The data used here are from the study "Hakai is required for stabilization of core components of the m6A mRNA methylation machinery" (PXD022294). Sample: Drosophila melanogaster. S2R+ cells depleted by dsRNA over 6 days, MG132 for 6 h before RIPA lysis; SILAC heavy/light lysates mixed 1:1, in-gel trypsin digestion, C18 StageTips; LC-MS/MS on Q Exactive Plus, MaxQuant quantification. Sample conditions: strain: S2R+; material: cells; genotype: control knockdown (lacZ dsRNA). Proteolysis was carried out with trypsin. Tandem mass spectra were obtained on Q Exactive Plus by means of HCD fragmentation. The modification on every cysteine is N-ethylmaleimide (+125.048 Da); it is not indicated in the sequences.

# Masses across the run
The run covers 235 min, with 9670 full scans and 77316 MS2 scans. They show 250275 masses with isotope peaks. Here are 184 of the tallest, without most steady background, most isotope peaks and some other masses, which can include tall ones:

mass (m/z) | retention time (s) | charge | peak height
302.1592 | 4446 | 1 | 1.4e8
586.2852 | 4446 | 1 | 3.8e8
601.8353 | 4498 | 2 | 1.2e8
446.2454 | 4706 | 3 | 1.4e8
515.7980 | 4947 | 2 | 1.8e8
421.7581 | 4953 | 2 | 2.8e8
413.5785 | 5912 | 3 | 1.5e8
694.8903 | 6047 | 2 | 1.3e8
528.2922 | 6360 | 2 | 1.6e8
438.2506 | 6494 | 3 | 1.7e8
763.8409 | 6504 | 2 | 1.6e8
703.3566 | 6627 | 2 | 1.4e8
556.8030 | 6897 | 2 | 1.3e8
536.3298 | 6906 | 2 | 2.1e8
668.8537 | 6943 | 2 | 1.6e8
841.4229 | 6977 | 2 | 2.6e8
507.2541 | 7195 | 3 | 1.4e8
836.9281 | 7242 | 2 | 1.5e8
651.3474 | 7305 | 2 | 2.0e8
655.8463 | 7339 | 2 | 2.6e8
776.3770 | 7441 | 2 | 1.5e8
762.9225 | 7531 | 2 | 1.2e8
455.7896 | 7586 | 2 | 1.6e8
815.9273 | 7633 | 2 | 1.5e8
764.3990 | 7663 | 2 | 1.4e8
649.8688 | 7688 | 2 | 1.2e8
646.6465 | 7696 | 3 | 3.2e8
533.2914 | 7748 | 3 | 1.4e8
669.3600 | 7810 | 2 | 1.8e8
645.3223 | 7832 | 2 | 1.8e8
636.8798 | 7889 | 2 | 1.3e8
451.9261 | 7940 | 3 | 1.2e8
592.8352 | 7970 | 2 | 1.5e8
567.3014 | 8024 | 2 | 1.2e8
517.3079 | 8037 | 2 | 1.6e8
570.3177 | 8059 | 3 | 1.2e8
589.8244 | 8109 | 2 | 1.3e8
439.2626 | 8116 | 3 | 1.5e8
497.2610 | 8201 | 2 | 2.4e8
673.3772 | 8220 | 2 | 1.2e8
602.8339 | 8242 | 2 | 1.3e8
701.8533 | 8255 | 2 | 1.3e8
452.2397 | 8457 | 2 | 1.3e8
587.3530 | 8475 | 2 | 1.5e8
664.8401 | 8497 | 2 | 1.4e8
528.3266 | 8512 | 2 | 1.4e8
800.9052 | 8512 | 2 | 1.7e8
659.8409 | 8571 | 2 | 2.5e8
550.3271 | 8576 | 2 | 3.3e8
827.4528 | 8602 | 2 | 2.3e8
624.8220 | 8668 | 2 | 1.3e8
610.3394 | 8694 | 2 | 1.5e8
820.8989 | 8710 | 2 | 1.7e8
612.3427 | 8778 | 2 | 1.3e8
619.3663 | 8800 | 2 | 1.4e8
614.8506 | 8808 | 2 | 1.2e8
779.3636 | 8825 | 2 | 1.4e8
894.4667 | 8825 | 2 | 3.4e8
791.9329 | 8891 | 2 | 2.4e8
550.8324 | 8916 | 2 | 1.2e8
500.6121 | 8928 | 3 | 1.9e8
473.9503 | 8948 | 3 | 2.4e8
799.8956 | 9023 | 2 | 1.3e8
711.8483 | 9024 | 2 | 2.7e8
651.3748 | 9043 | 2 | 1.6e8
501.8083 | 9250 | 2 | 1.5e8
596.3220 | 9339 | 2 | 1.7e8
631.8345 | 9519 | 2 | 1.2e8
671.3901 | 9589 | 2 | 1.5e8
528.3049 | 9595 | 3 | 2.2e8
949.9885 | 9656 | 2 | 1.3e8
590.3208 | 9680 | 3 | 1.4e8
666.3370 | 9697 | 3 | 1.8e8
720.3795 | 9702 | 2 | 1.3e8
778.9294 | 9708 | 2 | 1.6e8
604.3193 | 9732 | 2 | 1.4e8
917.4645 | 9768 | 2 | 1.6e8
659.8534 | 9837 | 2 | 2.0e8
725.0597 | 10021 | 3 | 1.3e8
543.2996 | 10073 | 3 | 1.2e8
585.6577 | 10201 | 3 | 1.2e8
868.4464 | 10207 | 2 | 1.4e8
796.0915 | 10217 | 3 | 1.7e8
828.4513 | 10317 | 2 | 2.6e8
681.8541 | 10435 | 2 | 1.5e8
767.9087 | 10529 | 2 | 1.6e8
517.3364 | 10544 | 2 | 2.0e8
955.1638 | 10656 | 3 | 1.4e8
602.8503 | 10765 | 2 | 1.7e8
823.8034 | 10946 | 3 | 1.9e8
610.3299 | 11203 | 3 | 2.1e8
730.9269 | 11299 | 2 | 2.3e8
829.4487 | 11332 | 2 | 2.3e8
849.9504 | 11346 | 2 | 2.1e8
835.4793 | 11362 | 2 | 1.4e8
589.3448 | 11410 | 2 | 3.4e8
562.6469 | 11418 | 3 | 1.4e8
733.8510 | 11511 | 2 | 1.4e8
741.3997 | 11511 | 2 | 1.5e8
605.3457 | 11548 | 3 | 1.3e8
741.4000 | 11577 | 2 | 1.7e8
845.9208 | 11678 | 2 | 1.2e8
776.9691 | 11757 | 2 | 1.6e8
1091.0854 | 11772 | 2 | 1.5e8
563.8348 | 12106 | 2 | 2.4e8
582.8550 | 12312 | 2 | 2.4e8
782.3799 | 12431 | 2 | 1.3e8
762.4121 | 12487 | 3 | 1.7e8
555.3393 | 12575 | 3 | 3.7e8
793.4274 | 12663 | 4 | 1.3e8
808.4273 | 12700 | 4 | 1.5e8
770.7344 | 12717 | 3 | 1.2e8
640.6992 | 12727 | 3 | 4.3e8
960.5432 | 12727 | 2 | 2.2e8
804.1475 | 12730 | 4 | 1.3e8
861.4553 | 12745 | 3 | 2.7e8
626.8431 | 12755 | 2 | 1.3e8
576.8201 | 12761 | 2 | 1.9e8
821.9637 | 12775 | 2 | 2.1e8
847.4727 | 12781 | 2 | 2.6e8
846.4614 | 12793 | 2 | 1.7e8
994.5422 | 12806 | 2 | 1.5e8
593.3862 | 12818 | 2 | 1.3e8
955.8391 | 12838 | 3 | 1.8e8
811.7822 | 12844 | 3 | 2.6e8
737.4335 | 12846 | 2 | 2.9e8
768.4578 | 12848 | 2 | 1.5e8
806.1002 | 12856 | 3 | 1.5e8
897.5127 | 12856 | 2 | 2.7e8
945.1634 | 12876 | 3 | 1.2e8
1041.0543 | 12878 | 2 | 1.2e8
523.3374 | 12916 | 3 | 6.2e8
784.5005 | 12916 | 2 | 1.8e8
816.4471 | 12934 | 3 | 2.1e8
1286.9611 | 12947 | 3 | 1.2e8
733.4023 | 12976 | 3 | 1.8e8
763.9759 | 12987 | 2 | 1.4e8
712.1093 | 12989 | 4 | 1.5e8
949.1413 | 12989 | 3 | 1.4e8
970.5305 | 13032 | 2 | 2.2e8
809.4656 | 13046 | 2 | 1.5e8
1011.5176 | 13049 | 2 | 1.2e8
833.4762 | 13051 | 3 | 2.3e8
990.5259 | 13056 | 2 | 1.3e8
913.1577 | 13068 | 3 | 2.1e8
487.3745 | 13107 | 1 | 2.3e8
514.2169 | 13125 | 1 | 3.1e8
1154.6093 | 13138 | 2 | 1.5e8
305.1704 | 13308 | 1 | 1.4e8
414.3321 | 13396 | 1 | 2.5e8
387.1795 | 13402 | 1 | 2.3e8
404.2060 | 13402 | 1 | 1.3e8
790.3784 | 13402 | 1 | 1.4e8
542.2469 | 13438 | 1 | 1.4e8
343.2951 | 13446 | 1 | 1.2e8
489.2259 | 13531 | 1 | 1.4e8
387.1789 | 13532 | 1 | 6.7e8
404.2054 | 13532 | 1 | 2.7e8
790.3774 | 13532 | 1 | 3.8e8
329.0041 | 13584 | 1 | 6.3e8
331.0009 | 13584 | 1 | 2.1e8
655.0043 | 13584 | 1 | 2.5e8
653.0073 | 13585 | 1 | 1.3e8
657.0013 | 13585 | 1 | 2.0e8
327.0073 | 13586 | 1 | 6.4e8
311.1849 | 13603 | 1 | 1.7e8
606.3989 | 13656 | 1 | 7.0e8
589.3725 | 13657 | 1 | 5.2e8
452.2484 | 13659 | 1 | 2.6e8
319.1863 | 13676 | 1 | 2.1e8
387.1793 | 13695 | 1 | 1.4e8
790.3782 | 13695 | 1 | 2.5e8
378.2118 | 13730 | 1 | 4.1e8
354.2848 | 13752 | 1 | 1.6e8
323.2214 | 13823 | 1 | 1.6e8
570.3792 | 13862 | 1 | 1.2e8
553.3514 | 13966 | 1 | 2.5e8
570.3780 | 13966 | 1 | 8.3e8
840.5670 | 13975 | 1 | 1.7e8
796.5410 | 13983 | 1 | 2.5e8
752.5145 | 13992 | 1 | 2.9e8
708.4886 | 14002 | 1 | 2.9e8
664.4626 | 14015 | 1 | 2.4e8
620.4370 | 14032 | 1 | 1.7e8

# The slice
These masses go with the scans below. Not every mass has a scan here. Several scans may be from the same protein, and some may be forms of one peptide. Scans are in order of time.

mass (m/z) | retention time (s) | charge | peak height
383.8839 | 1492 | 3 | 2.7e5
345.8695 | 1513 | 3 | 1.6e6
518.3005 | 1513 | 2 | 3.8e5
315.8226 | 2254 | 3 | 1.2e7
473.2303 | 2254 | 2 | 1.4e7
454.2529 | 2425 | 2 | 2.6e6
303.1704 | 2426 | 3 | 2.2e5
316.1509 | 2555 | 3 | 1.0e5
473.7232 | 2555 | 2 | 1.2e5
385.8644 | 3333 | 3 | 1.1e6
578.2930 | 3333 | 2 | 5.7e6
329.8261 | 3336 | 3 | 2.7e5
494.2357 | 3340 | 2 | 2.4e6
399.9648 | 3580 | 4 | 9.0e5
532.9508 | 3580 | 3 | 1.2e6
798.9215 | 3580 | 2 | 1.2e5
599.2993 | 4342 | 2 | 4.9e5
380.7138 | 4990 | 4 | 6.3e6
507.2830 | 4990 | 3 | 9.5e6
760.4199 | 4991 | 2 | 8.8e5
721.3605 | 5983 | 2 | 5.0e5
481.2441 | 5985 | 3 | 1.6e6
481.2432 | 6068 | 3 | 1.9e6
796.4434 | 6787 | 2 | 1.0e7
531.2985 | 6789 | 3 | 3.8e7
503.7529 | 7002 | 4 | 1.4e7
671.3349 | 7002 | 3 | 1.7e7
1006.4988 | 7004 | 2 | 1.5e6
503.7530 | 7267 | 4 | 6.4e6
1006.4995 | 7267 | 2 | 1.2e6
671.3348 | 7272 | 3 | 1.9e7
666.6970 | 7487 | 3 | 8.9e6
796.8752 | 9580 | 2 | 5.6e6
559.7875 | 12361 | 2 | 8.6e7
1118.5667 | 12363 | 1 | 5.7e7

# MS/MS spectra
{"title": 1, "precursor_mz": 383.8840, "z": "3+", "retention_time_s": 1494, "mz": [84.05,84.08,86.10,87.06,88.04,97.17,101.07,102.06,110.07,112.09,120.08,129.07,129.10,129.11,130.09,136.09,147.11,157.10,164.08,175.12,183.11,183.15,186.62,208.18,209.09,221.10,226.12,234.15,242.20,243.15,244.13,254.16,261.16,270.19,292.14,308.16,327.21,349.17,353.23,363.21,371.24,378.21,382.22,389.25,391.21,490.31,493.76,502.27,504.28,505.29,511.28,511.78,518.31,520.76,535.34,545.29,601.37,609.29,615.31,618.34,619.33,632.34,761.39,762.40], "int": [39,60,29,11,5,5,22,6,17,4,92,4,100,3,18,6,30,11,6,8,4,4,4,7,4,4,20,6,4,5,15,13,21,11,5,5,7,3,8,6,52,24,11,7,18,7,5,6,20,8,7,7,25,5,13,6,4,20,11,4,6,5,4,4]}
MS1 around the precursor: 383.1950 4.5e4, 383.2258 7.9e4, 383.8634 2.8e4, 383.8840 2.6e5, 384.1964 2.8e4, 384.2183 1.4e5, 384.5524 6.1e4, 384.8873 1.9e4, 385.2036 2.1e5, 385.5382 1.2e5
Interpretation: RLTFQDKNK
Posterior probability: 0.99
Source protein: Large ribosomal subunit protein uL18 (RpL5, Q9W5R8)
Assignments: 84.05 [immonium Q-17], 84.08 [immonium K-17], 86.10 [immonium L/I], 87.06 [immonium N], 88.04 [immonium D], 101.07 [immonium Q], 112.09 [immonium R-17], 120.08 [immonium F], 129.10 [y1-18], 130.09 [y1-17], 147.11 [y1], 186.62 [y3-17^2], 242.20 [a2], 243.15 [y2-18], 244.13 [y2-17], 261.16 [y2], 270.19 [b2], 308.16 [y5-17^2], 353.23 [b3-18], 371.24 [b3], 378.21 [parent-17^3], 389.25 [y3], 490.31 [a4], 493.76 [b8-17^2], 502.27 [b8^2], 504.28 [y4], 518.31 [b4], 615.31 [y5-17], 632.34 [y5], 761.39 [b6]

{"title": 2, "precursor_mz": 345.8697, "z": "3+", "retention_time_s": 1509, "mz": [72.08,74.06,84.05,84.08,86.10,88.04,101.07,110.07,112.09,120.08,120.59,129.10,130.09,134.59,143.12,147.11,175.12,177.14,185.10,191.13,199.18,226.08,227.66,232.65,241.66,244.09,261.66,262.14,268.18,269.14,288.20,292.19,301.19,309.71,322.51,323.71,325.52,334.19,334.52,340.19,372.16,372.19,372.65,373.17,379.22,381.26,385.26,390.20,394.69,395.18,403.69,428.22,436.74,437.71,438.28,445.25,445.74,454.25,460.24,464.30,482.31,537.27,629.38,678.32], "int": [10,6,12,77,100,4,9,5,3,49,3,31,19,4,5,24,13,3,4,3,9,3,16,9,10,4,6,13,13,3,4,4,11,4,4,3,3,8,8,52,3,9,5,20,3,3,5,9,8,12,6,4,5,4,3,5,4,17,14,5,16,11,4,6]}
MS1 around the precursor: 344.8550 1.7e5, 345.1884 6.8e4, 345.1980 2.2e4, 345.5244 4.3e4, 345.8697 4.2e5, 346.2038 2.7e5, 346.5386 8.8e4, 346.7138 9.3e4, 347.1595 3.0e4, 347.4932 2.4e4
Interpretation: KRLTFQDK
Posterior probability: 0.99
Source protein: Large ribosomal subunit protein uL18 (RpL5, Q9W5R8)
Assignments: 74.06 [y1^2], 84.05 [immonium Q-17], 84.08 [immonium K-17], 86.10 [immonium L/I], 88.04 [immonium D], 101.07 [immonium Q], 112.09 [immonium R-17], 120.08 [immonium F], 129.10 [y1-18], 130.09 [y1-17], 134.59 [b2-17^2], 147.11 [y1], 191.13 [b3-17^2], 241.66 [b4-17^2], 244.09 [internal QD], 262.14 [y2], 268.18 [b2-17], 269.14 [y4^2], 323.71 [b5^2], 340.19 [parent-17^3], 372.19 [y3-18], 373.17 [y3-17], 379.22 [b6-17^2], 381.26 [b3-17], 390.20 [y3], 436.74 [b7-17^2], 445.25 [b7^2], 445.74 [y7-17^2], 454.25 [y7^2], 482.31 [b4-17], 537.27 [y4], 629.38 [b5-17]

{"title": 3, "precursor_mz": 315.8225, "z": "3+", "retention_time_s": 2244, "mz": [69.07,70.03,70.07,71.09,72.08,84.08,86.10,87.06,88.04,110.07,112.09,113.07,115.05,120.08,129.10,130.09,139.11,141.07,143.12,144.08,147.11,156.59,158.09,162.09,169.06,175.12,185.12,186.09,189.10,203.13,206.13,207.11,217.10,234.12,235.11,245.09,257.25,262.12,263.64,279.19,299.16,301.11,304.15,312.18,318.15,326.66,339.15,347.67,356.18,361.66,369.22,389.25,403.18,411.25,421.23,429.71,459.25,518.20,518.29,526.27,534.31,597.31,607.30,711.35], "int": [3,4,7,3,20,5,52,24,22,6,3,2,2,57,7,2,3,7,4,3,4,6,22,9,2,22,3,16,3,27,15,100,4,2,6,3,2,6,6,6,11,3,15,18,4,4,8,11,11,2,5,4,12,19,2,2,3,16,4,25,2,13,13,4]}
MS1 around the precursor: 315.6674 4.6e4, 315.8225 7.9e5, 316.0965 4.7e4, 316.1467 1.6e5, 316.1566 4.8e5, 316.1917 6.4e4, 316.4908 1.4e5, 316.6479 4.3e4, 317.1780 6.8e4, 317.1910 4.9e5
Interpretation: SFNADVHR
Posterior probability: 0.99
Source protein: Large ribosomal subunit protein uL18 (RpL5, Q9W5R8)
Assignments: 72.08 [immonium V], 87.06 [immonium N], 88.04 [immonium D], 110.07 [immonium H], 112.09 [immonium R-17], 120.08 [immonium F], 156.59 [y2^2], 158.09 [y1-17], 175.12 [y1], 186.09 [internal NA], 206.13 [y3^2], 207.11 [a2], 217.10 [b2-18], 234.12 [internal FN-28], 235.11 [b2], 262.12 [internal FN], 263.64 [y4^2], 299.16 [y5^2], 301.11 [internal NAD], 312.18 [y2], 347.67 [y6-17^2], 356.18 [y6^2], 411.25 [y3], 429.71 [y7^2], 526.27 [y4], 597.31 [y5], 711.35 [y6]

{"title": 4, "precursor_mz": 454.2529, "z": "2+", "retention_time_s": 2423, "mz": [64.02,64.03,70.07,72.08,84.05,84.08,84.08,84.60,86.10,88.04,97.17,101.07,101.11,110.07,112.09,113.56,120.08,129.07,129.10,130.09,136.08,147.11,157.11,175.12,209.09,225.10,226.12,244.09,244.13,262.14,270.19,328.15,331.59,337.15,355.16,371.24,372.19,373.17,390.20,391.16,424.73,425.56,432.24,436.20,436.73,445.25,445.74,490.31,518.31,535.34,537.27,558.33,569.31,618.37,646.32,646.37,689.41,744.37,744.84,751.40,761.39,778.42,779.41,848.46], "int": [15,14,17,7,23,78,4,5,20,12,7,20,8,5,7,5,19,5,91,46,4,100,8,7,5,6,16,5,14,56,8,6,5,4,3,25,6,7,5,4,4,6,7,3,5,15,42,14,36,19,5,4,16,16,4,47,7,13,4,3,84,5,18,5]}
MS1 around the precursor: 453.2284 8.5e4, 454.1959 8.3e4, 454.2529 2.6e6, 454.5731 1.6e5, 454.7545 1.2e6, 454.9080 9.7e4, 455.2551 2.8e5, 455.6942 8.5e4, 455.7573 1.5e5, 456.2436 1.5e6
Compared with scan 2, the neutral mass is about 128.10 Da lighter. Recurring here: scan 2's y1, y2, y3 and y4.
Interpretation: RLTFQDK
Posterior probability: 0.99
Source protein: Large ribosomal subunit protein uL18 (RpL5, Q9W5R8)
Assignments: 84.05 [immonium Q-17], 84.08 [immonium K-17], 86.10 [immonium L/I], 88.04 [immonium D], 101.07 [immonium Q], 101.11 [immonium K], 112.09 [immonium R-17], 120.08 [immonium F], 129.10 [y1-18], 130.09 [y1-17], 147.11 [y1], 244.09 [internal QD], 244.13 [y2-18], 262.14 [y2], 270.19 [b2], 371.24 [b3], 372.19 [y3-18], 373.17 [y3-17], 390.20 [y3], 391.16 [internal FQD], 445.25 [parent-18^2], 445.74 [parent-17^2], 490.31 [a4], 518.31 [b4], 537.27 [y4], 618.37 [a5], 646.37 [b5], 744.37 [b6-17], 751.40 [y6], 761.39 [b6]

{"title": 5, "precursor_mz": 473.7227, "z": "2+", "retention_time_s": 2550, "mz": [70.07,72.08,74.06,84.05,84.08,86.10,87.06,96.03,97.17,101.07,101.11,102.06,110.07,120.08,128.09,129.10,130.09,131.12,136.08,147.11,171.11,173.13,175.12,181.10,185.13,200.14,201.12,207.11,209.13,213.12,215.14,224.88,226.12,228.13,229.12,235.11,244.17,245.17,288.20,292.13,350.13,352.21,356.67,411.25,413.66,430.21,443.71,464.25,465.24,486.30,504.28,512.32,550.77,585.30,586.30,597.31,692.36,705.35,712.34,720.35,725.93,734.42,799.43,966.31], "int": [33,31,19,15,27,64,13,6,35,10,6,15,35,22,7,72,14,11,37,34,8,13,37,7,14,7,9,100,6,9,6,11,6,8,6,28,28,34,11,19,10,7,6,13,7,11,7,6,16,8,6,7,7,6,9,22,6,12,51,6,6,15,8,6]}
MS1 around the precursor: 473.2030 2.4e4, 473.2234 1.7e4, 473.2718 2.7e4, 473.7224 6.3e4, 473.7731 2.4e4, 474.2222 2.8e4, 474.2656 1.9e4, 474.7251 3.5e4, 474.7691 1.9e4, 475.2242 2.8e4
Against scan 3, the neutral mass is about 0.99 Da heavier. The peaks in common include that scan's b2, y1, y3 and y5. Shifted by that mass, divided by the ion's charge: scan 3's y6 to 712.34, y6^2 to 356.67, y7^2 to 430.21.
Interpretation: SFN(+0.98)ADVHR
Posterior probability: 0.98
Source protein: Large ribosomal subunit protein uL18 (RpL5, Q9W5R8)
Assignments: 72.08 [immonium V], 110.07 [immonium H], 120.08 [immonium F], 175.12 [y1], 207.11 [a2], 235.11 [b2], 350.13 [b3], 356.67 [y6^2], 411.25 [y3], 430.21 [y7^2], 597.31 [y5], 712.34 [y6]

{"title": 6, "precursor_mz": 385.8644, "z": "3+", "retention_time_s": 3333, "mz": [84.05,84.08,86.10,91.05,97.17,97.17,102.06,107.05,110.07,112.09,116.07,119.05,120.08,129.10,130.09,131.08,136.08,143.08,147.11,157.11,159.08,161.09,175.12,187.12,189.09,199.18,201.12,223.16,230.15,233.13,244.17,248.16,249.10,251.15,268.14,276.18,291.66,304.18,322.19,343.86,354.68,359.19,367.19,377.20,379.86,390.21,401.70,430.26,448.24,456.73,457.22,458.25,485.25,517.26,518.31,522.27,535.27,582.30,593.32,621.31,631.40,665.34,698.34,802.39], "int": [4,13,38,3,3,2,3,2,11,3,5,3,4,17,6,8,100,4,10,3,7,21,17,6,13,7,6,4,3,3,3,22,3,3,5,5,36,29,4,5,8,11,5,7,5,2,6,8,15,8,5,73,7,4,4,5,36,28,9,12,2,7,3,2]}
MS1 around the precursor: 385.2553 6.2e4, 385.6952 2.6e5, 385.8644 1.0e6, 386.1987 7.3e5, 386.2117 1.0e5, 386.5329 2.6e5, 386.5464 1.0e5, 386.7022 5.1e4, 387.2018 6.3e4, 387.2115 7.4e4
Interpretation: RFPGYSAETK
Posterior probability: 0.99
Source protein: Large ribosomal subunit protein uL18 (RpL5, Q9W5R8)
Assignments: 84.05 [immonium E-18], 84.08 [immonium K-17], 102.06 [immonium E], 112.09 [immonium R-17], 116.07 [y2-17^2], 120.08 [immonium F], 129.10 [y1-18], 130.09 [y1-17], 131.08 [internal SA-28], 136.08 [immonium Y], 147.11 [y1], 159.08 [internal SA], 201.12 [b3^2], 230.15 [y2-18], 248.16 [y2], 268.14 [y5^2], 276.18 [a2], 304.18 [b2], 354.68 [b6^2], 359.19 [y3-18], 377.20 [y3], 379.86 [parent-18^3], 430.26 [a4], 448.24 [y4], 458.25 [b4], 517.26 [y5-18], 535.27 [y5], 593.32 [a5], 621.31 [b5], 698.34 [y6]

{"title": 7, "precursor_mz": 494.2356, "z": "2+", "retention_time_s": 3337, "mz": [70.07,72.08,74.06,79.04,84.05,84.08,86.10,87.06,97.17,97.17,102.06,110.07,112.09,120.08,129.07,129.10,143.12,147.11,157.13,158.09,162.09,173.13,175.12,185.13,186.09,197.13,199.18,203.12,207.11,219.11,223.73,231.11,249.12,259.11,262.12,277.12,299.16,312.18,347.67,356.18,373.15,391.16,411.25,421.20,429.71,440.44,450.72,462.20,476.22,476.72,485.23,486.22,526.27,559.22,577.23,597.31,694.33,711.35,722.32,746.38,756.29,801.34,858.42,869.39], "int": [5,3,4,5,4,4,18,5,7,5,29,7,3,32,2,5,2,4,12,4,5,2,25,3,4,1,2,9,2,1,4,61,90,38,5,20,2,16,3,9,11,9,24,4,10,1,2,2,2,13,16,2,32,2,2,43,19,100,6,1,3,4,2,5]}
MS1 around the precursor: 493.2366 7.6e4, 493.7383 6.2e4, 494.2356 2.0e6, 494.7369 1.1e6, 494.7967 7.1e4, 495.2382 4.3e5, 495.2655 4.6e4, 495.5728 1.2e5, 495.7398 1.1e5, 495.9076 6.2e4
Relative to scan 3, the neutral mass is about 42.01 Da heavier. The peaks in common include scan 3's y2, y3, y4, y5, y5^2, y6, y6^2 and y7^2. Shifted by that mass: scan 3's b2 to 277.12.
Interpretation: (+42.01)-SFNADVHR
Posterior probability: 0.90
Source protein: Large ribosomal subunit protein uL18 (RpL5, Q9W5R8)
Assignments: 72.08 [immonium V], 87.06 [immonium N], 102.06 [a1], 110.07 [immonium H], 112.09 [immonium R-17], 120.08 [immonium F], 158.09 [y1-17], 175.12 [y1], 186.09 [internal NA], 249.12 [a2], 259.11 [b2-18], 262.12 [internal FN], 277.12 [b2], 299.16 [y5^2], 312.18 [y2], 347.67 [y6-17^2], 356.18 [y6^2], 373.15 [b3-18], 391.16 [b3], 411.25 [y3], 421.20 [y7-17^2], 429.71 [y7^2], 462.20 [b4], 485.23 [parent-18^2], 526.27 [y4], 559.22 [b5-18], 577.23 [b5], 597.31 [y5], 694.33 [y6-17], 711.35 [y6], 858.42 [y7]

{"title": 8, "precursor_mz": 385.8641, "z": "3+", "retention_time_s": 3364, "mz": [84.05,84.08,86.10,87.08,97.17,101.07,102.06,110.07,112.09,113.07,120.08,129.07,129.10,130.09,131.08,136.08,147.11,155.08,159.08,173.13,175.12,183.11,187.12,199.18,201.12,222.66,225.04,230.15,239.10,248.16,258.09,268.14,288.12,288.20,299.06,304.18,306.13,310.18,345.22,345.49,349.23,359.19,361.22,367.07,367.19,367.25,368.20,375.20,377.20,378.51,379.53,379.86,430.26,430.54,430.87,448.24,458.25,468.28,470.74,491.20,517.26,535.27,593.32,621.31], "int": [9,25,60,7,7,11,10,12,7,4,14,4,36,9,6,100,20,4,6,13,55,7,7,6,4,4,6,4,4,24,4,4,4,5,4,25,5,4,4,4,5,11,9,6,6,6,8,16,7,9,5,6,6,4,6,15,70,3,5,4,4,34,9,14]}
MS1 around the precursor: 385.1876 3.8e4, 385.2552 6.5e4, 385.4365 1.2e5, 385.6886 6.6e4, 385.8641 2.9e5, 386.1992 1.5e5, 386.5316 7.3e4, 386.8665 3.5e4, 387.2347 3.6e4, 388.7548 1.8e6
Same precursor as scan 6. The peaks in common include that scan's b4, b5, y1, y2, y3, y4, y5 and y5^2.
Interpretation: RFPGYSAETK
Posterior probability: 0.99
Source protein: Large ribosomal subunit protein uL18 (RpL5, Q9W5R8)
Assignments: 84.05 [immonium E-18], 84.08 [immonium K-17], 102.06 [immonium E], 112.09 [immonium R-17], 120.08 [immonium F], 129.10 [y1-18], 130.09 [y1-17], 131.08 [internal SA-28], 136.08 [immonium Y], 147.11 [y1], 155.08 [internal PG], 159.08 [internal SA], 201.12 [b3^2], 230.15 [y2-18], 248.16 [y2], 268.14 [y5^2], 288.12 [internal SAE], 304.18 [b2], 359.19 [y3-18], 377.20 [y3], 379.86 [parent-18^3], 430.26 [a4], 448.24 [y4], 458.25 [b4], 517.26 [y5-18], 535.27 [y5], 593.32 [a5], 621.31 [b5]

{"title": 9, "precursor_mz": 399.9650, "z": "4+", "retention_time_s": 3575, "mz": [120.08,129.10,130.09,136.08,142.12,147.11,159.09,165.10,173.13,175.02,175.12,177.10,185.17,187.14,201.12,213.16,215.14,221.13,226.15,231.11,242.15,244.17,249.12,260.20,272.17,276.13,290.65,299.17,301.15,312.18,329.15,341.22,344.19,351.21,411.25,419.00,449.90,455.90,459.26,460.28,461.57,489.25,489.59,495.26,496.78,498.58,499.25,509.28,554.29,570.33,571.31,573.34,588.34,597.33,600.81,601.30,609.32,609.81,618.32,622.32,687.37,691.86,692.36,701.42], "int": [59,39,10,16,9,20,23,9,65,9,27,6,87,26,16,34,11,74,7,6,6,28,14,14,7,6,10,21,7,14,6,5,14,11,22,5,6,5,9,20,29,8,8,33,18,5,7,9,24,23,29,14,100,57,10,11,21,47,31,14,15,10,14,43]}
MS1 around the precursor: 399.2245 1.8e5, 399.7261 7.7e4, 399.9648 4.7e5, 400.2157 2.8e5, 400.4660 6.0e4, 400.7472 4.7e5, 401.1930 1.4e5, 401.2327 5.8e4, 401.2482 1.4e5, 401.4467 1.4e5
Interpretation: LTFQDKNKYNTPK
Posterior probability: 0.99
Source protein: Large ribosomal subunit protein uL18 (RpL5, Q9W5R8)
Assignments: 120.08 [immonium F], 129.10 [y1-18], 130.09 [y1-17], 136.08 [immonium Y], 147.11 [y1], 187.14 [a2], 215.14 [b2], 221.13 [y4-18^2], 226.15 [y2-18], 244.17 [y2], 459.26 [y4], 461.57 [y11^3], 495.26 [y12^3], 496.78 [y8^2], 554.29 [y9^2], 609.32 [y10-18^2], 609.81 [y10-17^2], 618.32 [y10^2], 622.32 [y5], 691.86 [y11^2], 692.36 [y11^2 M+1]

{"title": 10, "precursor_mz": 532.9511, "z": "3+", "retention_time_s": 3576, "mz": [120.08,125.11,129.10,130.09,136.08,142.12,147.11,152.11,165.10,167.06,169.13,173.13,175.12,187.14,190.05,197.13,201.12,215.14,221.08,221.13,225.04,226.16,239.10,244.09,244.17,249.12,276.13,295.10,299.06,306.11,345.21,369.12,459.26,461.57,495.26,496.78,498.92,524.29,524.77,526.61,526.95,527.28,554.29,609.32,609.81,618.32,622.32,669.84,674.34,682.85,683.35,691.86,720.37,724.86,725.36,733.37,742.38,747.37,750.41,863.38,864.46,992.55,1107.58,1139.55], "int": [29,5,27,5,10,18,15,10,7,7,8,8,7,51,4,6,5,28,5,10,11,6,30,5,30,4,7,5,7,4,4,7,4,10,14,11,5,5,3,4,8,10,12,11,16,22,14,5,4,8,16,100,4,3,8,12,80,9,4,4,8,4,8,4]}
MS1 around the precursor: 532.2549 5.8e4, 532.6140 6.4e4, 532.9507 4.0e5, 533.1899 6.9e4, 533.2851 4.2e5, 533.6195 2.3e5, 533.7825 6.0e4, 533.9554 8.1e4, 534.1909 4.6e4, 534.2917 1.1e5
Same neutral mass as scan 9, in a different charge state and at about the same time. Recurring here: that scan's y4, y5, y8^2, y9^2, y10^2, y11^2, y11^3 and y12^3.
Interpretation: LTFQDKNKYNTPK
Posterior probability: 0.99
Source protein: Large ribosomal subunit protein uL18 (RpL5, Q9W5R8)
Assignments: 120.08 [immonium F], 129.10 [y1-18], 130.09 [y1-17], 136.08 [immonium Y], 147.11 [y1], 187.14 [a2], 197.13 [b2-18], 215.14 [b2], 221.13 [y4-18^2], 226.16 [y2-18], 244.09 [internal QD], 244.17 [y2], 249.12 [internal TF], 276.13 [internal FQ], 345.21 [y3], 459.26 [y4], 461.57 [y11^3], 495.26 [y12^3], 496.78 [y8^2], 526.95 [parent-18^3], 527.28 [parent-17^3], 554.29 [y9^2], 609.32 [y10-18^2], 609.81 [y10-17^2], 618.32 [y10^2], 622.32 [y5], 682.85 [y11-18^2], 683.35 [y11-17^2], 691.86 [y11^2], 742.38 [y12^2], 750.41 [y6], 864.46 [y7], 992.55 [y8], 1107.58 [y9]

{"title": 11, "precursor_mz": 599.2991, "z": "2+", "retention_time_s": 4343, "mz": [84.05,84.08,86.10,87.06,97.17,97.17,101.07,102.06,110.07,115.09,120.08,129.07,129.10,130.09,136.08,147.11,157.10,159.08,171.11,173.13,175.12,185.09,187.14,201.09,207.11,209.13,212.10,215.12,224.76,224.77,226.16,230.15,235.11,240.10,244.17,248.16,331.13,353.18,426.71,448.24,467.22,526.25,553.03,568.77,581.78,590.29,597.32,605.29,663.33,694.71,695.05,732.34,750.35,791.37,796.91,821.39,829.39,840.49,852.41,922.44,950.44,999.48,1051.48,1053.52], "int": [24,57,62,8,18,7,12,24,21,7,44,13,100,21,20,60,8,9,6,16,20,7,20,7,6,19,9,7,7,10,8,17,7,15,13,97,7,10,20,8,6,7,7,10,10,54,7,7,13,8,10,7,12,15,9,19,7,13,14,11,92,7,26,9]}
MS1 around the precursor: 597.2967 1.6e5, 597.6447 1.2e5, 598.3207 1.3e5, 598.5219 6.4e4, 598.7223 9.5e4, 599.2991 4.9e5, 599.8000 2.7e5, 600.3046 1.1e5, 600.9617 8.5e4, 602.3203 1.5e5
Relative to scan 6, the neutral mass is about 42.01 Da heavier. The peaks in common include that scan's y1, y2 and y4. Shifted by that mass: that scan's b5 to 663.33.
Interpretation: (+42.01)-RFPGYSAETK
Posterior probability: 0.85
Source protein: Large ribosomal subunit protein uL18 (RpL5, Q9W5R8)
Assignments: 84.05 [immonium E-18], 84.08 [immonium K-17], 102.06 [immonium E], 120.08 [immonium F], 129.10 [y1-18], 130.09 [y1-17], 136.08 [immonium Y], 147.11 [y1], 159.08 [internal SA], 201.09 [internal AE], 230.15 [y2-18], 248.16 [y2], 426.71 [y8^2], 448.24 [y4], 526.25 [b9^2], 590.29 [parent-18^2], 663.33 [b5], 732.34 [b6-18], 750.35 [b6], 821.39 [b7], 852.41 [y8], 922.44 [a8], 950.44 [b8], 999.48 [y9], 1051.48 [b9]

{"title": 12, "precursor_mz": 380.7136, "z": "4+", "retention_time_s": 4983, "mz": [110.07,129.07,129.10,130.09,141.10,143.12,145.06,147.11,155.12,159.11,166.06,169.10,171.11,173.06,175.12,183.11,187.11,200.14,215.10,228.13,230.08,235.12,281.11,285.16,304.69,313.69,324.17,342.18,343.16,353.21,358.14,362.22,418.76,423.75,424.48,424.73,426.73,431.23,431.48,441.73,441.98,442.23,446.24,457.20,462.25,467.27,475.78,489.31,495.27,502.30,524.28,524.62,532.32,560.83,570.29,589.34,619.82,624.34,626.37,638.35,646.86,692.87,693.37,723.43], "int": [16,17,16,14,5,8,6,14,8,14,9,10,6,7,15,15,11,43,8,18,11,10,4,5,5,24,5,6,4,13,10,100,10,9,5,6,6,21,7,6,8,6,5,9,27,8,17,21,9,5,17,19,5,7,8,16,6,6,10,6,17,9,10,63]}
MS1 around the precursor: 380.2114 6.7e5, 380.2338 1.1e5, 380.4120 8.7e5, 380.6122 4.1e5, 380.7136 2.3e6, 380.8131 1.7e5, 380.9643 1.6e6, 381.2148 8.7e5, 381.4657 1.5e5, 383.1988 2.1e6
Interpretation: GAVDGGLNIPHSVKR
Posterior probability: 0.99
Source protein: Large ribosomal subunit protein uL18 (RpL5, Q9W5R8)
Assignments: 110.07 [immonium H], 129.07 [b2], 143.12 [internal AV-28], 145.06 [internal DG-28], 159.11 [internal SV-28], 169.10 [internal SV-18], 171.11 [internal AV], 173.06 [internal DG], 175.12 [y1], 187.11 [internal SV], 200.14 [a3], 215.10 [internal VD], 228.13 [b3], 230.08 [internal DGG], 235.12 [internal PH], 285.16 [internal GLN], 304.69 [y5-18^2], 313.69 [y5^2], 324.17 [internal HSV], 342.18 [internal GGLN], 343.16 [b4], 353.21 [y6-18^2], 362.22 [y6^2], 418.76 [y7^2], 457.20 [b6], 462.25 [internal NIPH], 467.27 [y8-17^2], 475.78 [y8^2], 489.31 [y4], 532.32 [y9^2], 560.83 [y10^2], 570.29 [b7], 589.34 [y11^2], 626.37 [y5], 638.35 [y12-17^2], 646.86 [y12^2], 723.43 [y6]

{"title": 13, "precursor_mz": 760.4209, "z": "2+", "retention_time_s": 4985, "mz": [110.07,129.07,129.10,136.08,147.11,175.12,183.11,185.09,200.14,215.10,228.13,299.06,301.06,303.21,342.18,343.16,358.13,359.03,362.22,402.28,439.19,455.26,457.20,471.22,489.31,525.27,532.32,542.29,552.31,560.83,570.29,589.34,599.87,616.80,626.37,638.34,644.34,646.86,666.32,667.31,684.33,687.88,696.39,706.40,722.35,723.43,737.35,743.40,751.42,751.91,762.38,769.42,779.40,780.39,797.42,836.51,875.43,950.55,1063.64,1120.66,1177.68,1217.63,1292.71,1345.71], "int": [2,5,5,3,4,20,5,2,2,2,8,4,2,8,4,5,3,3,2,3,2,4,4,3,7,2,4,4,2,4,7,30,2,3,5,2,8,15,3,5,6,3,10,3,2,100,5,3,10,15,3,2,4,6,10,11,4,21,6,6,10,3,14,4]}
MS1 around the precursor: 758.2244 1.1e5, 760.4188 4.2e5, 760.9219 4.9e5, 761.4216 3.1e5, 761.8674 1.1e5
The same neutral mass as scan 12, in a different charge state and at about the same time. The peaks in common include that scan's y1, y4, y5, y6, y9^2, y10^2, y11^2 and y12^2.
Interpretation: GAVDGGLNIPHSVKR
Posterior probability: 0.99
Source protein: Large ribosomal subunit protein uL18 (RpL5, Q9W5R8)
Assignments: 110.07 [immonium H], 129.07 [b2], 175.12 [y1], 200.14 [a3], 215.10 [internal VD], 228.13 [b3], 303.21 [y2], 342.18 [internal GGLN], 343.16 [b4], 402.28 [y3], 439.19 [b6-18], 457.20 [b6], 489.31 [y4], 532.32 [y9^2], 542.29 [a7], 560.83 [y10^2], 570.29 [b7], 589.34 [y11^2], 626.37 [y5], 638.34 [y12-17^2], 646.86 [y12^2], 666.32 [b8-18], 667.31 [b8-17], 684.33 [b8], 687.88 [y13-17^2], 696.39 [y13^2], 706.40 [y6-17], 723.43 [y6], 751.42 [parent-18^2], 751.91 [parent-17^2], 769.42 [a9], 779.40 [b9-18], 780.39 [b9-17], 797.42 [b9], 836.51 [y7], 950.55 [y8], 1063.64 [y9], 1120.66 [y10], 1177.68 [y11], 1217.63 [b13], 1292.71 [y12], 1345.71 [b14]

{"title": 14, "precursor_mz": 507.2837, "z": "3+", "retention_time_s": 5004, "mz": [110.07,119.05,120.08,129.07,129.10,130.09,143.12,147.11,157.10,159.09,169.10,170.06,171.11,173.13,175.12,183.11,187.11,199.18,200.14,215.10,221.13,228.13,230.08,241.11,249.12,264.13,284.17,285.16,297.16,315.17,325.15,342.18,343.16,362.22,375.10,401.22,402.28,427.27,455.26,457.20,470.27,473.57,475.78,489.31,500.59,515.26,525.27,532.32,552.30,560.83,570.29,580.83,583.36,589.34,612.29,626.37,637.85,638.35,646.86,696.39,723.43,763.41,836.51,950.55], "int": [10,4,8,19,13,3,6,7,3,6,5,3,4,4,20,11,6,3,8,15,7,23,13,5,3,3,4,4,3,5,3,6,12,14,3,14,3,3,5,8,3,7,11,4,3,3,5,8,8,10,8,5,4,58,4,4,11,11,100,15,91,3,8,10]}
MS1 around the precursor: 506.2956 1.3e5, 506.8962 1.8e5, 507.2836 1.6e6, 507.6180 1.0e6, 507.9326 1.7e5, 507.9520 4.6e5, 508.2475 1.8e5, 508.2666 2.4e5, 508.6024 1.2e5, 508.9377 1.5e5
Same neutral mass as scan 13, in a different charge state and at about the same time. The peaks in common include scan 13's y6, y7, y8, y9^2, y10^2, y11^2, y12^2 and y13^2.
Interpretation: GAVDGGLNIPHSVKR
Posterior probability: 0.99
Source protein: Large ribosomal subunit protein uL18 (RpL5, Q9W5R8)
Assignments: 110.07 [immonium H], 129.07 [b2], 143.12 [internal AV-28], 169.10 [internal SV-18], 171.11 [internal AV], 175.12 [y1], 187.11 [internal SV], 200.14 [a3], 215.10 [internal VD], 228.13 [b3], 230.08 [internal DGG], 285.16 [internal GLN], 315.17 [a4], 325.15 [b4-18], 342.18 [internal GGLN], 343.16 [b4], 362.22 [y6^2], 402.28 [y3], 457.20 [b6], 475.78 [y8^2], 489.31 [y4], 532.32 [y9^2], 560.83 [y10^2], 570.29 [b7], 580.83 [y11-17^2], 589.34 [y11^2], 626.37 [y5], 637.85 [y12-18^2], 638.35 [y12-17^2], 646.86 [y12^2], 696.39 [y13^2], 723.43 [y6], 836.51 [y7], 950.55 [y8]

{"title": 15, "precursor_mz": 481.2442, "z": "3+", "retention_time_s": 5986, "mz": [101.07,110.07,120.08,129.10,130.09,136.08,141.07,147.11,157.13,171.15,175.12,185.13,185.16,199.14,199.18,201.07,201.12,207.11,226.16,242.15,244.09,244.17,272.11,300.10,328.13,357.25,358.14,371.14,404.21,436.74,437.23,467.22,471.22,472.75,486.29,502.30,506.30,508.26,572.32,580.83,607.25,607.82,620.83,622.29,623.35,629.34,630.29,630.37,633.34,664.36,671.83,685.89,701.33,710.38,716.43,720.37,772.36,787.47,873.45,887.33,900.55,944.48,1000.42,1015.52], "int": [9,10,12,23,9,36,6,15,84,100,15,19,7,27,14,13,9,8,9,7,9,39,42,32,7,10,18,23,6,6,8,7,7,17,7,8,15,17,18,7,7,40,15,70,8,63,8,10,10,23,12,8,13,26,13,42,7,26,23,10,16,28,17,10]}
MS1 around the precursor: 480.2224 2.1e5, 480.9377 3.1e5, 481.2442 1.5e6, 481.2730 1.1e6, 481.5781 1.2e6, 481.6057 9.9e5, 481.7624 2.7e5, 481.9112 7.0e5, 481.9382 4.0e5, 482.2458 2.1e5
Interpretation: VVCAAYSHELPK
Posterior probability: 0.99
Source protein: Large ribosomal subunit protein uL18 (RpL5, Q9W5R8)
Assignments: 110.07 [immonium H], 129.10 [y1-18], 130.09 [y1-17], 136.08 [immonium Y], 147.11 [y1], 171.15 [a2], 199.14 [b2], 226.16 [y2-18], 244.17 [y2], 357.25 [y3], 371.14 [internal CAA], 437.23 [y7^2], 467.22 [internal SHEL], 472.75 [y8^2], 486.29 [y4], 508.26 [y9^2], 622.29 [y10^2], 623.35 [y5], 671.83 [y11^2], 710.38 [y6], 873.45 [y7], 944.48 [y8], 1015.52 [y9]
Probably mixed in: ALNDQLAALKQEK/3 at m/z 481.27, with 185.13 [b2], 404.21 [y3], 716.43 [y6], 787.47 [y7], 900.55 [y8]

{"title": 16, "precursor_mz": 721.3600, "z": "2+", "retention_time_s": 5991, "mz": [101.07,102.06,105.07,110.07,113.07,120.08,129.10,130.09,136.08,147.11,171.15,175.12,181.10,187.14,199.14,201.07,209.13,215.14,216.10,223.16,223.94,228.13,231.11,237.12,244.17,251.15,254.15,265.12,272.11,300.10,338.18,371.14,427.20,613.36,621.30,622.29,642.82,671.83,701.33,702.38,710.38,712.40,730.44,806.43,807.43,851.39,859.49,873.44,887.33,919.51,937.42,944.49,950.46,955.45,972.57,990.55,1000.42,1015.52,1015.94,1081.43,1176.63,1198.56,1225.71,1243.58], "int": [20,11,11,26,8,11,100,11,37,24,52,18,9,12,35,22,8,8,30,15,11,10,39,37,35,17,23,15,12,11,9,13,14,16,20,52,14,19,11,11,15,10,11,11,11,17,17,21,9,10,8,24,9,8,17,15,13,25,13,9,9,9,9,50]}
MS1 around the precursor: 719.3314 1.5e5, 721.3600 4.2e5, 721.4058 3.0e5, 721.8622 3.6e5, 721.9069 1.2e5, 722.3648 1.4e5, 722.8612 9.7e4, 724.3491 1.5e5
The same neutral mass as scan 15, at another charge and at about the same time. The peaks in common include that scan's y1, y2, y6, y7, y8, y9, y10^2 and y11^2.
Interpretation: VVCAAYSHELPK
Posterior probability: 0.99
Source protein: Large ribosomal subunit protein uL18 (RpL5, Q9W5R8)
Assignments: 102.06 [immonium E], 110.07 [immonium H], 129.10 [y1-18], 130.09 [y1-17], 136.08 [immonium Y], 147.11 [y1], 171.15 [a2], 199.14 [b2], 244.17 [y2], 371.14 [internal CAA], 427.20 [b3], 622.29 [y10^2], 671.83 [y11^2], 710.38 [y6], 873.44 [y7], 944.49 [y8], 1015.52 [y9], 1198.56 [b10], 1243.58 [y10]

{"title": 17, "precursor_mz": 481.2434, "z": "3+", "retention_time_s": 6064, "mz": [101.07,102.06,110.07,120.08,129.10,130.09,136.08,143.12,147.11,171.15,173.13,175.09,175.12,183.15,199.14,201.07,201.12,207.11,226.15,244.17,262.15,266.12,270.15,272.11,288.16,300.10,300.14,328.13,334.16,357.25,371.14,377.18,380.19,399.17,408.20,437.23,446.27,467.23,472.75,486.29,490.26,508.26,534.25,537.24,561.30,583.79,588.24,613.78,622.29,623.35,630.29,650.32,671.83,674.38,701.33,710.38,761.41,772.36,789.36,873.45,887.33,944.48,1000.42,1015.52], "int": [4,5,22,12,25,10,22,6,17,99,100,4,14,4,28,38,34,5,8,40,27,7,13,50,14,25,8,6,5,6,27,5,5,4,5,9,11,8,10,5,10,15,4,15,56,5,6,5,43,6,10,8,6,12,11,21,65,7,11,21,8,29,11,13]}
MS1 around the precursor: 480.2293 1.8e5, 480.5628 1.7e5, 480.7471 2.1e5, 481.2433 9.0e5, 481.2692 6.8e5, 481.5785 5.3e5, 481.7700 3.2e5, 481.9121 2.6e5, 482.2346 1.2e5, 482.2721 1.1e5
Same precursor as scan 15. Shared peaks include that scan's y7, y7^2, y8, y8^2, y9, y9^2, y10^2 and y11^2.
Interpretation: VVCAAYSHELPK
Posterior probability: 0.99
Source protein: Large ribosomal subunit protein uL18 (RpL5, Q9W5R8)
Assignments: 102.06 [immonium E], 110.07 [immonium H], 129.10 [y1-18], 130.09 [y1-17], 136.08 [immonium Y], 147.11 [y1], 171.15 [a2], 199.14 [b2], 226.15 [y2-18], 244.17 [y2], 357.25 [y3], 371.14 [internal CAA], 380.19 [internal HEL], 399.17 [internal VCA], 437.23 [y7^2], 467.23 [internal SHEL], 472.75 [y8^2], 486.29 [y4], 508.26 [y9^2], 613.78 [y10-17^2], 622.29 [y10^2], 623.35 [y5], 671.83 [y11^2], 710.38 [y6], 873.45 [y7], 944.48 [y8], 1015.52 [y9]

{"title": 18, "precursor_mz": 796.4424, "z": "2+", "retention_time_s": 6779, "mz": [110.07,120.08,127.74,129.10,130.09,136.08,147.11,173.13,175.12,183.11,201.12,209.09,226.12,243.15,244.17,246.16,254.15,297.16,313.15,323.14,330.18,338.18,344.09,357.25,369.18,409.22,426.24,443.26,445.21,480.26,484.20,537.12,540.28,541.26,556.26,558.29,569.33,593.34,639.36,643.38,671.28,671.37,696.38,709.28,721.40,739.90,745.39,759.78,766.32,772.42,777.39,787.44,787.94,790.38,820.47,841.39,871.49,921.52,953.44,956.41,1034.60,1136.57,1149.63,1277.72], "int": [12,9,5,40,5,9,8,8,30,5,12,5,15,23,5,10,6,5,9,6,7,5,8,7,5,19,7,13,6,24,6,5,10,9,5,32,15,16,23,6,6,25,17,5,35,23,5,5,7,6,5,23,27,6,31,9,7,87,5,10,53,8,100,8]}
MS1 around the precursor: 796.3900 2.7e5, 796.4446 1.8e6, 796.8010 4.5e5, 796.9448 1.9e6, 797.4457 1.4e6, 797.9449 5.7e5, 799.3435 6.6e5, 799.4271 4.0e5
Interpretation: LSNKDITVQIAYAR
Posterior probability: 0.99
Source protein: Large ribosomal subunit protein uL18 (RpL5, Q9W5R8)
Assignments: 136.08 [immonium Y], 173.13 [a2], 175.12 [y1], 183.11 [b2-18], 201.12 [b2], 243.15 [internal NK], 246.16 [y2], 297.16 [b3-18], 330.18 [internal SNK], 409.22 [y3], 426.24 [b4-17], 443.26 [b4], 445.21 [internal SNKD], 480.26 [y4], 540.28 [b5-18], 541.26 [b5-17], 558.29 [b5], 593.34 [y5], 639.36 [y11^2], 643.38 [a6], 671.37 [b6], 696.38 [y12^2], 721.40 [y6], 739.90 [y13^2], 772.42 [b7], 787.44 [parent-18^2], 787.94 [parent-17^2], 820.47 [y7], 871.49 [b8], 921.52 [y8], 1034.60 [y9], 1149.63 [y10], 1277.72 [y11]

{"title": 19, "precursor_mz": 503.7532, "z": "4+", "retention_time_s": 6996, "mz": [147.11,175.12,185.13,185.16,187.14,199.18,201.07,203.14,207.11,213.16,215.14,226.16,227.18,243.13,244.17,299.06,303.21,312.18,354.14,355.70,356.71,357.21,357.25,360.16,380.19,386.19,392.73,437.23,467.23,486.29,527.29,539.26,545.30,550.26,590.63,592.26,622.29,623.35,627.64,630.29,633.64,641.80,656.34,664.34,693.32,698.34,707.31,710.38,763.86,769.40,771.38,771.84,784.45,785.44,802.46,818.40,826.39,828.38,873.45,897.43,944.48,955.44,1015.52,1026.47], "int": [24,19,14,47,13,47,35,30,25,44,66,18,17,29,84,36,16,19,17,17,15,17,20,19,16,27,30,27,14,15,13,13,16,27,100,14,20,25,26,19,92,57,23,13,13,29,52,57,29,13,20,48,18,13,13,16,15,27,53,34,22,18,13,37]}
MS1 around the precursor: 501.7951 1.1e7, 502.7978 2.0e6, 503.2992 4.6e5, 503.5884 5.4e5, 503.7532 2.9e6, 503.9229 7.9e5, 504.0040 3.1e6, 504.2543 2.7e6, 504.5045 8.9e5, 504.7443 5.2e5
Compared with scan 15, this peptide measures about 570.27 Da heavier. The peaks in common include scan 15's y4, y5, y6, y7, y7^2, y8, y9 and y10^2.
Interpretation: IEGDRVVCAAYSHELPK
Posterior probability: 0.99
Source protein: Large ribosomal subunit protein uL18 (RpL5, Q9W5R8)
Assignments: 147.11 [y1], 215.14 [a2], 226.16 [y2-18], 243.13 [b2], 244.17 [y2], 312.18 [y5^2], 354.14 [internal SHE], 355.70 [y6^2], 357.25 [y3], 380.19 [internal HEL], 437.23 [y7^2], 467.23 [internal SHEL], 486.29 [y4], 590.63 [y15^3], 622.29 [y10^2], 623.35 [y5], 633.64 [y16^3], 710.38 [y6], 763.86 [b13^2], 828.38 [b14^2], 873.45 [y7], 944.48 [y8], 1015.52 [y9]

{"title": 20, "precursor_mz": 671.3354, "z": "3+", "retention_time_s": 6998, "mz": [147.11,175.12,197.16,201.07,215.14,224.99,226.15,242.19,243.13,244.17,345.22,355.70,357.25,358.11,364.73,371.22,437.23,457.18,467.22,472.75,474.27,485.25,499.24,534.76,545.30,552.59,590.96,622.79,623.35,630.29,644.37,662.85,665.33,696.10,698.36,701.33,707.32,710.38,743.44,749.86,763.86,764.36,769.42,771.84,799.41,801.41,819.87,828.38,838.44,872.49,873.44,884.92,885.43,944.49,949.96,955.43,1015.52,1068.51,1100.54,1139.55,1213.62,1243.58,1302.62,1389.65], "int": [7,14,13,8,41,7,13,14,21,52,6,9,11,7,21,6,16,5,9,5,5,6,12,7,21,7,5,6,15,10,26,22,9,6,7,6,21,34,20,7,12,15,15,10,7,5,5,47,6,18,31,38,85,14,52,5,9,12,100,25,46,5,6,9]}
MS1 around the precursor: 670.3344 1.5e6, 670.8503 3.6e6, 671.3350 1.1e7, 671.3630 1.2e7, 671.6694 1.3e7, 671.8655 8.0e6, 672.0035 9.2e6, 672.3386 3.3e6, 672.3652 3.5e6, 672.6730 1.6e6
The same neutral mass as scan 19, in a different charge state and at about the same time. Recurring here: that scan's y3, y5, y6, y6^2, y7, y7^2, y8 and y9.
Interpretation: IEGDRVVCAAYSHELPK
Posterior probability: 0.99
Source protein: Large ribosomal subunit protein uL18 (RpL5, Q9W5R8)
Assignments: 147.11 [y1], 215.14 [a2], 226.15 [y2-18], 243.13 [b2], 244.17 [y2], 355.70 [y6^2], 357.25 [y3], 437.23 [y7^2], 467.22 [internal SHEL], 472.75 [y8^2], 499.24 [b8^2], 534.76 [b9^2], 623.35 [y5], 665.33 [parent-18^3], 710.38 [y6], 763.86 [b13^2], 764.36 [b13^2 M+1], 769.42 [b7], 799.41 [y13^2], 819.87 [b14-17^2], 828.38 [b14^2], 873.44 [y7], 884.92 [b15^2], 885.43 [y15^2], 944.49 [y8], 949.96 [y16^2], 1015.52 [y9], 1068.51 [b9], 1139.55 [b10], 1243.58 [y10], 1302.62 [b11], 1389.65 [b12]
Probably mixed in: KICEVVAEVAR/2 at m/z 671.36, with 175.12 [y1], 242.19 [b2], 345.22 [y3], 474.27 [y4], 545.30 [y5], 644.37 [y6], 698.36 [b5], 743.44 [y7], 872.49 [y8], 1100.54 [y9], 1213.62 [y10]

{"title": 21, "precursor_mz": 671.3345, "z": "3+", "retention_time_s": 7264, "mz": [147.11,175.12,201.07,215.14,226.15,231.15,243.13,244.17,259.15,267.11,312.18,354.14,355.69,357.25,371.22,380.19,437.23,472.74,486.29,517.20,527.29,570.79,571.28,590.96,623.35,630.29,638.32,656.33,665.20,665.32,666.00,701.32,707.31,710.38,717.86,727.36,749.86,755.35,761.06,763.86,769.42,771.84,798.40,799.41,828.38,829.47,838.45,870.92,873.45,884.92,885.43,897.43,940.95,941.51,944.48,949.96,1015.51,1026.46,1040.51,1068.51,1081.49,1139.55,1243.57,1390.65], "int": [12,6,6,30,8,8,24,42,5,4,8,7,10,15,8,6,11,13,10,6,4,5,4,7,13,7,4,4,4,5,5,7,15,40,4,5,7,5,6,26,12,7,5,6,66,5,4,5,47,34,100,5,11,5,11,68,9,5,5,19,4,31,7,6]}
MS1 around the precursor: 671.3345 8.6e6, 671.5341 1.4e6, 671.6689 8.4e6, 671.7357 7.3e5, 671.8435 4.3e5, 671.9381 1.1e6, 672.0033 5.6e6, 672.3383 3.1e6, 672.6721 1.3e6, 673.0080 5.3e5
Same neutral mass as scan 19, at another charge, but 4 min later. Shared peaks include scan 19's y5, y5^2, y6, y6^2, y7, y7^2, y8 and y9.
Interpretation: IEGDRVVCAAYSHELPK
Posterior probability: 0.99
Source protein: Large ribosomal subunit protein uL18 (RpL5, Q9W5R8)
Assignments: 147.11 [y1], 215.14 [a2], 226.15 [y2-18], 243.13 [b2], 244.17 [y2], 267.11 [internal HE], 312.18 [y5^2], 354.14 [internal SHE], 355.69 [y6^2], 357.25 [y3], 380.19 [internal HEL], 437.23 [y7^2], 472.74 [y8^2], 486.29 [y4], 517.20 [internal YSHE], 571.28 [b5], 623.35 [y5], 710.38 [y6], 755.35 [b13-17^2], 763.86 [b13^2], 769.42 [b7], 799.41 [y13^2], 828.38 [b14^2], 873.45 [y7], 884.92 [b15^2], 885.43 [y15^2], 940.95 [y16-18^2], 944.48 [y8], 949.96 [y16^2], 1015.51 [y9], 1040.51 [a9], 1068.51 [b9], 1139.55 [b10], 1243.57 [y10]

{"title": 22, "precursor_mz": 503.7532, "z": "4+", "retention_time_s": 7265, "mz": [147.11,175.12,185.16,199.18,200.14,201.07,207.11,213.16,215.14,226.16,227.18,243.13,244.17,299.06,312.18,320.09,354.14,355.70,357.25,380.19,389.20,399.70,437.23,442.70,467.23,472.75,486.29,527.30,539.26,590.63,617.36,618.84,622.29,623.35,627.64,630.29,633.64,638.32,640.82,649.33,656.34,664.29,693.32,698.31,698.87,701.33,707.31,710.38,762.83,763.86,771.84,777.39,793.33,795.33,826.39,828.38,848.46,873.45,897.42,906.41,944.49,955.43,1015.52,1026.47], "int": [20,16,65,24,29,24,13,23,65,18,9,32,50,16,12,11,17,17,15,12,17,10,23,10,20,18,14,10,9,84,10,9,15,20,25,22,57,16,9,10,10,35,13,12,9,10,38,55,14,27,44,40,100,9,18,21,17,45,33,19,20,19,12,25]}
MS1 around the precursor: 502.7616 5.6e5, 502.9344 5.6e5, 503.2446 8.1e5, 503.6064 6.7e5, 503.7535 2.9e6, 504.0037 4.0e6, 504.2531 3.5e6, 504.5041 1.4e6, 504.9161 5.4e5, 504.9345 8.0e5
Same precursor as scan 19, but 4 min later. Shared peaks include that scan's y6^2, y7, y7^2, y8, y9, y10^2, y15^3 and y16^3.
Interpretation: IEGDRVVCAAYSHELPK
Posterior probability: 0.99
Source protein: Large ribosomal subunit protein uL18 (RpL5, Q9W5R8)
Assignments: 147.11 [y1], 215.14 [a2], 226.16 [y2-18], 243.13 [b2], 244.17 [y2], 312.18 [y5^2], 354.14 [internal SHE], 355.70 [y6^2], 357.25 [y3], 380.19 [internal HEL], 437.23 [y7^2], 467.23 [internal SHEL], 472.75 [y8^2], 486.29 [y4], 590.63 [y15^3], 622.29 [y10^2], 623.35 [y5], 633.64 [y16^3], 710.38 [y6], 763.86 [b13^2], 828.38 [b14^2], 873.45 [y7], 944.49 [y8], 1015.52 [y9]

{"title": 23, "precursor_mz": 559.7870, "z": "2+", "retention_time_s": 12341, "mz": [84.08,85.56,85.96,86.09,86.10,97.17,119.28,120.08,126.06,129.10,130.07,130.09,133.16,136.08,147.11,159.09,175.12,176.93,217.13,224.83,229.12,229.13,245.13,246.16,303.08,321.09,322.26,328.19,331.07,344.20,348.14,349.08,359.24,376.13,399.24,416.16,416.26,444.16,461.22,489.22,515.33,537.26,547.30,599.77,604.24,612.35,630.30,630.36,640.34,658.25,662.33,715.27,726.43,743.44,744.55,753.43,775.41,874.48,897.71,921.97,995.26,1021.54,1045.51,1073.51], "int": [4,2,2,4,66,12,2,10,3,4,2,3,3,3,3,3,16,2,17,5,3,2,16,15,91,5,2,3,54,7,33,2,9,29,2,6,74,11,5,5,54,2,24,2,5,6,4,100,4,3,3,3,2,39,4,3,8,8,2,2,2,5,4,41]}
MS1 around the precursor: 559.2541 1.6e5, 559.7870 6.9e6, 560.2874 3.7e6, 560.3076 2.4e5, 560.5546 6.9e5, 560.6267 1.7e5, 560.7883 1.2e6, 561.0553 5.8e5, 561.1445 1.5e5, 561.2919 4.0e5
Interpretation: CFLDVGLAR
Posterior probability: 0.99
Source protein: Large ribosomal subunit protein uL18 (RpL5, Q9W5R8)
Assignments: 86.10 [immonium L/I], 120.08 [immonium F], 175.12 [y1], 229.12 [internal LD], 229.13 [y2-17], 246.16 [y2], 328.19 [internal LDV], 348.14 [a2], 359.24 [y3], 376.13 [b2], 399.24 [y4-17], 416.26 [y4], 461.22 [a3], 489.22 [b3], 515.33 [y5], 604.24 [b4], 612.35 [y6-18], 630.36 [y6], 743.44 [y7]

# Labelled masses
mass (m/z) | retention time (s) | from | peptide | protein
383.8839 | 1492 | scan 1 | RLTFQDKNK | RpL5
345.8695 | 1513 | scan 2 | KRLTFQDK | RpL5
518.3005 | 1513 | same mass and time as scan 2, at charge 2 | KRLTFQDK | RpL5
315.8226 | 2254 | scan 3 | SFNADVHR | RpL5
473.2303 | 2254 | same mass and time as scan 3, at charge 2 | SFNADVHR | RpL5
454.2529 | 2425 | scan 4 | RLTFQDK | RpL5
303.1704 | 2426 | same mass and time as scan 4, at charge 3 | RLTFQDK | RpL5
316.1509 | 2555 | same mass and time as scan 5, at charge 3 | SFN(+0.98)ADVHR | RpL5
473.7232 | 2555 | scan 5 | SFN(+0.98)ADVHR | RpL5
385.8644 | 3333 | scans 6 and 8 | RFPGYSAETK | RpL5
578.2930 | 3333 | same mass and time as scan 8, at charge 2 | RFPGYSAETK | RpL5
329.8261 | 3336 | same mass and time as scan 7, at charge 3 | (+42.01)-SFNADVHR | RpL5
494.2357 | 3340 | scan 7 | (+42.01)-SFNADVHR | RpL5
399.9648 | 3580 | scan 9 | LTFQDKNKYNTPK | RpL5
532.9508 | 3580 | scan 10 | LTFQDKNKYNTPK | RpL5
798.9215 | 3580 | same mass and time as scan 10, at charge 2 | LTFQDKNKYNTPK | RpL5
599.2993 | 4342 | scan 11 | (+42.01)-RFPGYSAETK | RpL5
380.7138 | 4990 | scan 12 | GAVDGGLNIPHSVKR | RpL5
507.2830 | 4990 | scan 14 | GAVDGGLNIPHSVKR | RpL5
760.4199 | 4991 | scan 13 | GAVDGGLNIPHSVKR | RpL5
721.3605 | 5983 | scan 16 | VVCAAYSHELPK | RpL5
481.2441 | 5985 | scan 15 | VVCAAYSHELPK | RpL5
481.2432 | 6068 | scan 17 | VVCAAYSHELPK | RpL5
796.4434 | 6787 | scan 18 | LSNKDITVQIAYAR | RpL5
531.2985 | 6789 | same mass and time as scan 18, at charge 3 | LSNKDITVQIAYAR | RpL5
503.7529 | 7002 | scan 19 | IEGDRVVCAAYSHELPK | RpL5
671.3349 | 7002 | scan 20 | IEGDRVVCAAYSHELPK | RpL5
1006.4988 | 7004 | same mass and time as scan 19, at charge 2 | IEGDRVVCAAYSHELPK | RpL5
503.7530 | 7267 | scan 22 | IEGDRVVCAAYSHELPK | RpL5
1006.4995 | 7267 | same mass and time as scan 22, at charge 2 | IEGDRVVCAAYSHELPK | RpL5
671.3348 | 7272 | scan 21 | IEGDRVVCAAYSHELPK | RpL5
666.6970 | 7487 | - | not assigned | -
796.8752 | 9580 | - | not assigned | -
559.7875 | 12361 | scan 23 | CFLDVGLAR | RpL5
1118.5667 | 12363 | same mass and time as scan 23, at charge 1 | CFLDVGLAR | RpL5

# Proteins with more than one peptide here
- Scans 1, 2, 3, 4, 5, 6, 7, 8, 9, 10, 11, 12, 13, 14, 15, 16, 17, 18, 19, 20, 21, 22 and 23: 11 peptides of Large ribosomal subunit protein uL18 (RpL5, Q9W5R8). These scans cover residues 34-48, 55-85, 144-152 and 165-196 of its 299 residues.